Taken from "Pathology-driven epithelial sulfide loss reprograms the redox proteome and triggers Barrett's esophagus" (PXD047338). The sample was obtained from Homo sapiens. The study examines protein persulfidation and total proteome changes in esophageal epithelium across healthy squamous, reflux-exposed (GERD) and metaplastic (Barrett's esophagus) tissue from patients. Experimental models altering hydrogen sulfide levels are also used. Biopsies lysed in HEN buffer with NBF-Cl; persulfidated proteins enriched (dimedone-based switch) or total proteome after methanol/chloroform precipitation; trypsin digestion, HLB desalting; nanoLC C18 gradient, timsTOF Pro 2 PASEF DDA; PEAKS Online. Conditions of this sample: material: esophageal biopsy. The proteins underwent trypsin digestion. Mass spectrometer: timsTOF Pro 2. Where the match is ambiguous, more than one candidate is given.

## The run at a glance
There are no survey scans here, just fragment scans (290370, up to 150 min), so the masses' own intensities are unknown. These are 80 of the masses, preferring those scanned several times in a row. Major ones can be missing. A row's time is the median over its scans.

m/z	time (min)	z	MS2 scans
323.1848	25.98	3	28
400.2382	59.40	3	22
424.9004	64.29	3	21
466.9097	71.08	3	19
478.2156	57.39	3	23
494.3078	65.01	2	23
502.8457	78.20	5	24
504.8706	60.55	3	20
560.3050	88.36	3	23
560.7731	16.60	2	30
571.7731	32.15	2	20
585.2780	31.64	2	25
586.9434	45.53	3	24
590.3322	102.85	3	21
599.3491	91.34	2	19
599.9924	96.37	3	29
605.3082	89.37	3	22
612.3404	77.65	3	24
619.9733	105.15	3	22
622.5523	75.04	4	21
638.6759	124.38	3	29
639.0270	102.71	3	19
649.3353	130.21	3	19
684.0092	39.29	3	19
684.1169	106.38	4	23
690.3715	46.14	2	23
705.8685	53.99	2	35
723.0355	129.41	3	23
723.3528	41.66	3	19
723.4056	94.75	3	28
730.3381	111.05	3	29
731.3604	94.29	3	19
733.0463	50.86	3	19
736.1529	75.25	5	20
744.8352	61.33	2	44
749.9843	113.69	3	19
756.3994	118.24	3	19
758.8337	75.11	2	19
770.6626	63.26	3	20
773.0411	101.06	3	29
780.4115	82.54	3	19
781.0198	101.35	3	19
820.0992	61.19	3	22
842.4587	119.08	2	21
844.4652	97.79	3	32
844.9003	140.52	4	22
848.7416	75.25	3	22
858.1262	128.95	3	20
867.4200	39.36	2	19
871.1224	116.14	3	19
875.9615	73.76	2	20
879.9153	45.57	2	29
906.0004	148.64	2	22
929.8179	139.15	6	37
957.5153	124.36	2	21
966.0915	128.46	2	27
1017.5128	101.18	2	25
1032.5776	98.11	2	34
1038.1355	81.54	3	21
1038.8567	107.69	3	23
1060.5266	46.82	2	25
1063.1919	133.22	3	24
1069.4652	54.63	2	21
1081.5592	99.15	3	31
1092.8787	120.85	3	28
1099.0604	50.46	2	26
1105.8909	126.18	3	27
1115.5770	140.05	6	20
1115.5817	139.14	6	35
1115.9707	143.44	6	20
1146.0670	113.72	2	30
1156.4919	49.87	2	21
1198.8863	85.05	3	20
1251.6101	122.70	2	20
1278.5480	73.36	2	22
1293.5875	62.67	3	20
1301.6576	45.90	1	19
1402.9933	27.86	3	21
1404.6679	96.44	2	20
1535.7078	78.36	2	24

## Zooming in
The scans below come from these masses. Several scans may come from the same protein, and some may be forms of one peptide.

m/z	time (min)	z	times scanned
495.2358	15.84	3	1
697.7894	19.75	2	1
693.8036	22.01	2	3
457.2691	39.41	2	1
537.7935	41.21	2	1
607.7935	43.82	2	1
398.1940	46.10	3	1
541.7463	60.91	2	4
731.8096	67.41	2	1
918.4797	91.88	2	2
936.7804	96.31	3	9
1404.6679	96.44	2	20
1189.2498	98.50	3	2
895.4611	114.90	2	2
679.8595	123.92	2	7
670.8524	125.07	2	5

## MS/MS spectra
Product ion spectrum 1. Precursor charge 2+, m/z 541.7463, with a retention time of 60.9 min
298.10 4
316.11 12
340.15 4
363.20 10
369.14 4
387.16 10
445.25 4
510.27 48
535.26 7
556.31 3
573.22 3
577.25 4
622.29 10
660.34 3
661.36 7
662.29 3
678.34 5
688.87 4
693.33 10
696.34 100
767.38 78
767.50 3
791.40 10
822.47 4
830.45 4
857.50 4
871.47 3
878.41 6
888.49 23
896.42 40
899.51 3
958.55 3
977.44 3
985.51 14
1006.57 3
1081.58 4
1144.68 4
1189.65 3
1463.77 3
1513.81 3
Peak identities:
363.20 → y3 +TSR
510.27 → y4 +F
696.34 → y5 +W
767.38 → y6 +A
896.42 → y7 +E
316.11 → b3 +DAE
387.16 → b4 +A
573.22 → b5 +W
678.34 → y5-H2O
878.41 → y7-H2O
298.10 → b3-H2O
369.14 → b4-H2O
Likeliest peptide: DAEAWFTSR
Assignment confidence: secure
Source protein: Keratin, type I cytoskeletal 19 (KRT19, P08727) (or a close relative)

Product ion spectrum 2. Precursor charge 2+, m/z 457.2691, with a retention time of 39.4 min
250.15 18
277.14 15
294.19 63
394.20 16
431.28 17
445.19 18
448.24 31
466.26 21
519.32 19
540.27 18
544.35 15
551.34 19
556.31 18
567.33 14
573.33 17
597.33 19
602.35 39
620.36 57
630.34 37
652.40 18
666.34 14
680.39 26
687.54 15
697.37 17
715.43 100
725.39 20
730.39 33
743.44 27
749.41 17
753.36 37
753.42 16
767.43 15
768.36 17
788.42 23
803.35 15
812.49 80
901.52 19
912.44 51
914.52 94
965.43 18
Peak identities:
519.32 → y5
602.35 → y6 +T(-18.01)
715.43 → y7 +L
812.49 → y8 +P
466.26 → b5
680.39 → b7 +TL
767.43 → b8 +S
294.19 → b3-H2O
749.41 → b8-H2O
Likeliest peptide: TPLT(-18.01)ATLSK
Assignment confidence: favoured
Source protein: Immunoglobulin heavy constant alpha 1 (IGHA1, P01876), if the peptide is right

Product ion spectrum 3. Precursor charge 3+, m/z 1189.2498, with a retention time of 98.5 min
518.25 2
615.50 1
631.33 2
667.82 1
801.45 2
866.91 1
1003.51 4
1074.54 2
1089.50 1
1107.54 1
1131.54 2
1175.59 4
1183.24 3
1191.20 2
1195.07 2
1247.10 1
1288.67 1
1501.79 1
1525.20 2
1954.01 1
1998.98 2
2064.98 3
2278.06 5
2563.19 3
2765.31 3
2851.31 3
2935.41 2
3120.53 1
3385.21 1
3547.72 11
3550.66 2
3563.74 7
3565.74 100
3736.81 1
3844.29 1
Peak identities:
518.25 → y5
631.33 → y6 +L
801.45 → y8 +GL
1003.51 → y10 +SD
1074.54 → y11 +A
1175.59 → y12 +T
1288.67 → y13 +L
1501.79 → y16 +GGV
1998.98 → y21
1107.54 → y24²⁺ +SGA
2064.98 → b22
2278.06 → b25 +GGV
2765.31 → b30
2935.41 → b32 +GL
1183.24 → parent-H2O³⁺
3565.74 → parent
Likeliest peptide: GVSVSSAR(+14.02)FVSSSSSGAYGGGYGGVLTASDGLLAGNEK
Assignment confidence: outside chance
Source protein: Keratin, type I cytoskeletal 19 (KRT19, P08727) (or a close relative), if the peptide is right

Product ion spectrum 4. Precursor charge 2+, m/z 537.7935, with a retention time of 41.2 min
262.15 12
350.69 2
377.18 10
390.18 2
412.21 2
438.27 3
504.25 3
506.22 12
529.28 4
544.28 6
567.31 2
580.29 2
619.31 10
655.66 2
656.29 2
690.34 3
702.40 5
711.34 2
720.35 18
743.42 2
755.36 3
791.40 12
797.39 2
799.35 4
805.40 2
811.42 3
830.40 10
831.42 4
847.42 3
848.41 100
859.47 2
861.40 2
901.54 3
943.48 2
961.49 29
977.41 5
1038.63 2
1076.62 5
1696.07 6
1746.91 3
Peak identities:
262.15 → y2 +SR
377.18 → y3 +N(+0.98)
506.22 → y4 +E
619.31 → y5 +I
720.35 → y6 +T
791.40 → y7 +A
848.41 → y8 +G
961.49 → y9 +L
830.40 → y8-H2O
943.48 → y9-H2O
438.27 → b5-H2O
529.28 → parent-NH3²⁺
Likeliest peptide: ILGATIEN(+0.98)SR
Assignment confidence: secure
Source protein: Keratin, type I cytoskeletal 19 (KRT19, P08727) (or a close relative)

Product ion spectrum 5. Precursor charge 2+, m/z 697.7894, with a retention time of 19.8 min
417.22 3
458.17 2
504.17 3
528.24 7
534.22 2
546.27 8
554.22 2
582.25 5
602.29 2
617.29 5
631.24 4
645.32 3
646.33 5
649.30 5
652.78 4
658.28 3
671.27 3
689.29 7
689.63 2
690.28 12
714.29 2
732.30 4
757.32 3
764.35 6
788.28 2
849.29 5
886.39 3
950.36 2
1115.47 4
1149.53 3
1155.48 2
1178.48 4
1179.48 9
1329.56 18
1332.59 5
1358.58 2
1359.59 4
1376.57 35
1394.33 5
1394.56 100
Peak identities:
417.22 → y3 +QNR
546.27 → y4 +E
617.29 → y5 +A
1179.48 → y9
631.24 → b5
849.29 → b7 +M(+15.99)A
1115.47 → y9-CH4SO
1394.56 → parent
Likeliest peptide: SQYEVM(+15.99)AEQNR and an aluminium ion in place of three protons (+23.958 Da), position not fixed by the fragments
Assignment confidence: outside chance
Source protein: Keratin, type I cytoskeletal 19 (KRT19, P08727) (or a close relative), if the peptide is right

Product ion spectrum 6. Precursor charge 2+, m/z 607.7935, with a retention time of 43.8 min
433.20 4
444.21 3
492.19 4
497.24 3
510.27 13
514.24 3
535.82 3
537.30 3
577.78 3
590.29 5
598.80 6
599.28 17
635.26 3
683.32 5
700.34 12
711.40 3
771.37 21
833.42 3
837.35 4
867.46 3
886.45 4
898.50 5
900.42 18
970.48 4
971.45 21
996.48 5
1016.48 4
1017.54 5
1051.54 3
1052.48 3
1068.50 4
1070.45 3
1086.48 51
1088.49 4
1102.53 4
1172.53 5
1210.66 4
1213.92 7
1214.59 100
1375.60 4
Peak identities:
510.27 → y4
700.34 → y5 +W(+3.99)
771.37 → y6 +A
900.42 → y7 +E
971.45 → y8 +A
1086.48 → y9 +D
444.21 → b4
683.32 → y5-NH3
497.24 → b5-H2O
599.28 → parent-NH3²⁺
Likeliest peptide: KDAEAW(+3.99)FTSR
Assignment confidence: probable
Source protein: Keratin, type I cytoskeletal 19 (KRT19, P08727) (or a close relative)

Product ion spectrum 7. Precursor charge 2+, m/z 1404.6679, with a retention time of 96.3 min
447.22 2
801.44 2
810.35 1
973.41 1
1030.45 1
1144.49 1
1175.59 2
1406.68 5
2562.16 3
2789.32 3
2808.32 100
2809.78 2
Peak identities:
447.22 → y4
801.44 → y8
1175.59 → y12
2562.16 → y28
810.35 → b9
973.41 → b10 +Y
1030.45 → b11 +G
1144.49 → b13 +GG
2808.32 → parent
Likeliest peptide: FVSSSSSGAYGGGYGGVLTASDGLLAGNEK
Assignment confidence: probable
Source protein: Keratin, type I cytoskeletal 19 (KRT19, P08727) (or a close relative)

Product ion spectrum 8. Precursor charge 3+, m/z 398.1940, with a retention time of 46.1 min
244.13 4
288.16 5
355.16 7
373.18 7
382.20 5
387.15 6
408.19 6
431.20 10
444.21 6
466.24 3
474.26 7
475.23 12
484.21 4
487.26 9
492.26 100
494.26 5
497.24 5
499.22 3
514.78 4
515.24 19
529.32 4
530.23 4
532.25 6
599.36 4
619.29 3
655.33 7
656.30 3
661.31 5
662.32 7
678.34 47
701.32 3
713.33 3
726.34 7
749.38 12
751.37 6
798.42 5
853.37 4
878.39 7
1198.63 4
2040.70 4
Relative to scan 6, the neutral mass is about 22.01 Da lighter. The peaks in common include that scan's b4. Moved by the same mass: that scan's y5 to 678.34, y6 to 749.38.
Peak identities:
492.26 → y4
678.34 → y5 +W
749.38 → y6 +A
475.23 → y8²⁺ +AE
244.13 → b2 +KD
444.21 → b4 +AE
515.24 → b5 +A
701.32 → b6 +W
474.26 → y4-H2O
661.31 → y5-NH3
431.20 → y7-NH3²⁺
497.24 → b5-H2O
487.26 → a5
Likeliest peptide: KDAEAWFT(-18.01)SR
Assignment confidence: uncertain
Next best: KDAEAWFTS(-18.01)R (outside chance)
Source protein: Keratin, type I cytoskeletal 19 (KRT19, P08727) (or a close relative)

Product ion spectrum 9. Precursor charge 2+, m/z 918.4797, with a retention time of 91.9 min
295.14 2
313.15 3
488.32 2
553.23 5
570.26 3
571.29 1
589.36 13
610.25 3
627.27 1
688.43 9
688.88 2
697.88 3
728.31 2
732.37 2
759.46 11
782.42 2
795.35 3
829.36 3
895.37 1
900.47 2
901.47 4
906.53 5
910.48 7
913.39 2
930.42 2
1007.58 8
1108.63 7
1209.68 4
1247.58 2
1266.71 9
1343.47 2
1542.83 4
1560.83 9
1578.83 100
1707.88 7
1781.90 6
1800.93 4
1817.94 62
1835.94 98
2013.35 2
Peak identities:
488.32 → y4
589.36 → y5 +T
688.43 → y6 +V
759.46 → y7 +A
906.53 → y8 +F
1007.58 → y9 +T
1108.63 → y10 +T
1209.68 → y11 +T
1266.71 → y12 +G
697.88 → y13²⁺ +Q
1578.83 → y15 +PS
1707.88 → y16 +E
570.26 → b5
627.27 → b6 +G
728.31 → b7 +T
829.36 → b8 +T
930.42 → b9 +T
1247.58 → b12 +FAV
688.88 → y13-H2O²⁺
1560.83 → y15-H2O
553.23 → b5-NH3
610.25 → b6-NH3
913.39 → b9-NH3
1835.94 → parent
Likeliest peptide: QEPSQGTTTFAVTSILR
Assignment confidence: secure
Source protein: Immunoglobulin heavy constant alpha 1 (IGHA1, P01876)

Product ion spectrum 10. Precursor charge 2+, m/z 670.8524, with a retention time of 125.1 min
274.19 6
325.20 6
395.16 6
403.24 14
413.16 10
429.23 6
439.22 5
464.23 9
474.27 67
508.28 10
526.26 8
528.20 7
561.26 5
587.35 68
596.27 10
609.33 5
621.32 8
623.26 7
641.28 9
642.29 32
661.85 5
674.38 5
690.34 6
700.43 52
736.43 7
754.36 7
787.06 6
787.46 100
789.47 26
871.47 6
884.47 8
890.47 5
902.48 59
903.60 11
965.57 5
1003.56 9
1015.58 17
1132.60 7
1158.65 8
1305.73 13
Peak identities:
274.19 → y2 +VR
403.24 → y3 +E
474.27 → y4 +A
587.35 → y5 +I
700.43 → y6 +I
787.46 → y7 +S
902.48 → y8 +D
1015.58 → y9 +L
439.22 → b4
641.28 → b6 +DS
754.36 → b7 +I
884.47 → y8-H2O
623.26 → b6-H2O
661.85 → parent-H2O²⁺
413.16 → int. D(-18.01)LDS
429.23 → int. LDSI
Likeliest peptide: DLD(-18.01)LDSIIAEVR
Assignment confidence: uncertain
Next best: D(-18.01)LDLDSIIAEVR (uncertain)
Source protein: Keratin, type II cytoskeletal 72 (KRT72, Q14CN4) (or a close relative), a common contaminant

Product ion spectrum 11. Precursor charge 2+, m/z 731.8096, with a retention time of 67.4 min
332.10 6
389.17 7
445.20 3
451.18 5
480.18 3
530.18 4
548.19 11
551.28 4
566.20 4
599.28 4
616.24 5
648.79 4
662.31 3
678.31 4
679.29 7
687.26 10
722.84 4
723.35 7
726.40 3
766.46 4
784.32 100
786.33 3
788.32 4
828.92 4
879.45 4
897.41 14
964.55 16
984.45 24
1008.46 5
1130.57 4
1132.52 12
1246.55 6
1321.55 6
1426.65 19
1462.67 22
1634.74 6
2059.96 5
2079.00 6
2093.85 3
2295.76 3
Peak identities:
616.24 → y4
784.32 → y6 +PA
897.41 → y7 +L
984.45 → y8 +S
1246.55 → y10 +DF
332.10 → b3 +SED
566.20 → b5 +FS
679.29 → b6 +L
548.19 → b5-H2O
Likeliest peptide: SEDFSLPAYM(+31.99)DR
Assignment confidence: probable
Source protein: Cytochrome c oxidase subunit 4 isoform 1, mitochondrial (COX4I1, P13073)

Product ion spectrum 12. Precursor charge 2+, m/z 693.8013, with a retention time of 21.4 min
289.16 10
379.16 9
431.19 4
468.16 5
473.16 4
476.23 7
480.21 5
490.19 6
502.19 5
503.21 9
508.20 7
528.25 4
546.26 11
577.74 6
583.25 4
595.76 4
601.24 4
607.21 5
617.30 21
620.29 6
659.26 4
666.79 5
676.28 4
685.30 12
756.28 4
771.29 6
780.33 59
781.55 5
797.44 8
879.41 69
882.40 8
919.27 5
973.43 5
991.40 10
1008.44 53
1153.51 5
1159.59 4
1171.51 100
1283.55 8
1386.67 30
Peak identities:
289.16 → y2 +NR
546.26 → y4 +EQ
617.30 → y5 +A
780.33 → y6 +M(+31.99)
879.41 → y7 +V
1008.44 → y8 +E
1171.51 → y9 +Y
379.16 → b3 +SQY
508.20 → b4 +E
528.25 → y4-H2O
991.40 → y8-NH3
1153.51 → y9-H2O
577.74 → y9-NH3²⁺
490.19 → b4-H2O
480.21 → a4
685.30 → parent-NH3²⁺
Likeliest peptide: SQYEVM(+31.99)AEQNR
Assignment confidence: probable
Source protein: Keratin, type I cytoskeletal 19 (KRT19, P08727) (or a close relative)

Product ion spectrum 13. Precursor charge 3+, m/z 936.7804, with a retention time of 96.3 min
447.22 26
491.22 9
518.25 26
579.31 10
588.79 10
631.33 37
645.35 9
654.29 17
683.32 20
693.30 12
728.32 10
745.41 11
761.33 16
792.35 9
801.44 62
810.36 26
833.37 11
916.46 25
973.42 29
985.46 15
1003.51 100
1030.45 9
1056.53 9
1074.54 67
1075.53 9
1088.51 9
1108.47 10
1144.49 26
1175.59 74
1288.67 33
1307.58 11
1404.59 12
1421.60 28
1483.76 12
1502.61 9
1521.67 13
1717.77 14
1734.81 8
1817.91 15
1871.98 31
The same neutral mass as scan 7, in a different charge state and at about the same time. Shared peaks include scan 7's b9, b10, b11, b13, y4, y8 and y12.
Peak identities:
447.22 → y4
518.25 → y5 +A
631.33 → y6 +L
801.44 → y8 +GL
916.46 → y9 +D
1003.51 → y10 +S
1074.54 → y11 +A
1175.59 → y12 +T
1288.67 → y13 +L
810.36 → b9
973.42 → b10 +Y
1030.45 → b11 +G
1144.49 → b13 +GG
1307.58 → b14 +Y
1421.60 → b16 +GG
1734.81 → b19 +VLT
1056.53 → y11-H2O
1483.76 → y16-H2O
1817.91 → y20-H2O
792.35 → b9-H2O
Likeliest peptide: FVSSSSSGAYGGGYGGVLTASDGLLAGNEK
Assignment confidence: secure
Source protein: Keratin, type I cytoskeletal 19 (KRT19, P08727) (or a close relative)

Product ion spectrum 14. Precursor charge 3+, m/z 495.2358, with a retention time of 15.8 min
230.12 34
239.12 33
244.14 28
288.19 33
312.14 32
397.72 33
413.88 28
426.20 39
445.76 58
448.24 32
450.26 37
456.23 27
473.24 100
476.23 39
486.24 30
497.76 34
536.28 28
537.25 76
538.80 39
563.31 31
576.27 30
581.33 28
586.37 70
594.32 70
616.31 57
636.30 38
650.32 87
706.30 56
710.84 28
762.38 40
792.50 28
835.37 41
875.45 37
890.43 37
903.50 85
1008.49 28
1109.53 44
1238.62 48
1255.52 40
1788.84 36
Peak identities:
537.25 → y4
650.32 → y5 +L
1008.49 → y8 +TEQ
476.23 → b5
706.30 → b7 +TE
244.14 → y2-H2O
473.24 → y4-CH4SO
Likeliest peptide: (-18.01)-EVAGHTEQLQM(+15.99)SR
Assignment confidence: uncertain
Source protein: Keratin, type I cytoskeletal 19 (KRT19, P08727) (or a close relative), if the peptide is right

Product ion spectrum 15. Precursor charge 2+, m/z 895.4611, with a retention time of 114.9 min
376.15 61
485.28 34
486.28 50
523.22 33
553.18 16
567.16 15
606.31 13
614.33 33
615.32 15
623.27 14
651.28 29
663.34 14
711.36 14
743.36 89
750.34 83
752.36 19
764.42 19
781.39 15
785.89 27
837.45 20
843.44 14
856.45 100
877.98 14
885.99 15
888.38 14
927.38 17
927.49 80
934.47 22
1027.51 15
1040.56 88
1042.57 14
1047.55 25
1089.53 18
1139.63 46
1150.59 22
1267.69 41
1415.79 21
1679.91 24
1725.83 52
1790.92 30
Peak identities:
485.28 → y4
614.33 → y5 +E
743.36 → y6 +E
856.45 → y7 +L
927.49 → y8 +A
1040.56 → y9 +L
1139.63 → y10 +V
1267.69 → y11 +Q
764.42 → y13²⁺ +LF
376.15 → b3 +DM(+15.99)L
523.22 → b4 +F
651.28 → b5 +Q
750.34 → b6 +V
934.47 → b8 +LA
1047.55 → b9 +L
Likeliest peptide: DM(+15.99)LFQVLALEEPNVR
Assignment confidence: secure
Source protein: Sepiapterin reductase (SPR, P35270)

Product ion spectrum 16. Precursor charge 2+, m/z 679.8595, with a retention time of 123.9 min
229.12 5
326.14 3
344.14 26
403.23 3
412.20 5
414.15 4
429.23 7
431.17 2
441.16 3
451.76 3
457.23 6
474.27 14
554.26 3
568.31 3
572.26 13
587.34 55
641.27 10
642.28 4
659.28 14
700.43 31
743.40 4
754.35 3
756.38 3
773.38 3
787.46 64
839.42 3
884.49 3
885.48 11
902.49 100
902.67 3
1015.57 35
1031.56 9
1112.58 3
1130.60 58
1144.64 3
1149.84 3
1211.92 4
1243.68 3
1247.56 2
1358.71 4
Peak identities:
403.23 → y3 +EVR
474.27 → y4 +A
587.34 → y5 +I
700.43 → y6 +I
787.46 → y7 +S
902.49 → y8 +D
1015.57 → y9 +L
1130.60 → y10 +D
1243.68 → y11 +L
344.14 → b3 +DLD
457.23 → b4 +L
572.26 → b5 +D
659.28 → b6 +S
1112.58 → y10-H2O
326.14 → b3-H2O
641.27 → b6-H2O
754.35 → b7-H2O
429.23 → a4
1358.71 → parent
Likeliest peptide: DLDLDSIIAEVR
Assignment confidence: secure
Source protein: Keratin, type II cytoskeletal 72 (KRT72, Q14CN4) (or a close relative), a common contaminant

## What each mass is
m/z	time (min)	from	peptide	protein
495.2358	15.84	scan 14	(-18.01)-EVAGHTEQLQM(+15.99)SR (only a guess)	KRT19 (or a close relative), if the peptide is right
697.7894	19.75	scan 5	SQYEVM(+15.99)AEQNR, carrying an aluminium ion in place of three protons (+23.958 Da) at an undetermined site (only a guess)	KRT19 (or a close relative), if the peptide is right
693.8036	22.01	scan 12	SQYEVM(+31.99)AEQNR	KRT19 (or a close relative)
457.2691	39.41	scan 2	TPLT(-18.01)ATLSK (uncertain)	IGHA1, if the peptide is right
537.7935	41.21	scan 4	ILGATIEN(+0.98)SR	KRT19 (or a close relative)
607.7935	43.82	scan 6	KDAEAW(+3.99)FTSR	KRT19 (or a close relative)
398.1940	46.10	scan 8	KDAEAWFT(-18.01)SR (site uncertain)	KRT19 (or a close relative)
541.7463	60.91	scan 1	DAEAWFTSR	KRT19 (or a close relative)
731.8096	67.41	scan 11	SEDFSLPAYM(+31.99)DR	COX4I1
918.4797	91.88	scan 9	QEPSQGTTTFAVTSILR	IGHA1
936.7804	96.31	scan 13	FVSSSSSGAYGGGYGGVLTASDGLLAGNEK	KRT19 (or a close relative)
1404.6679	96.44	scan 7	FVSSSSSGAYGGGYGGVLTASDGLLAGNEK	KRT19 (or a close relative)
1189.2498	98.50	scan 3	GVSVSSAR(+14.02)FVSSSSSGAYGGGYGGVLTASDGLLAGNEK (only a guess)	KRT19 (or a close relative), if the peptide is right
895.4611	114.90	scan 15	DM(+15.99)LFQVLALEEPNVR	SPR
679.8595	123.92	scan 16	DLDLDSIIAEVR	KRT72 (or a close relative), a contaminant
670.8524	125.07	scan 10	DLD(-18.01)LDSIIAEVR (site uncertain)	KRT72 (or a close relative), a contaminant

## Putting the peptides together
- Scans 1, 4, 6, 7, 8, 12 and 13: 5 peptides of Keratin, type I cytoskeletal 19 (KRT19, P08727). These scans cover residues 52-81, 141-150 and 254-274 of its 400 residues. Scans 3, 5 and 14 may belong here too.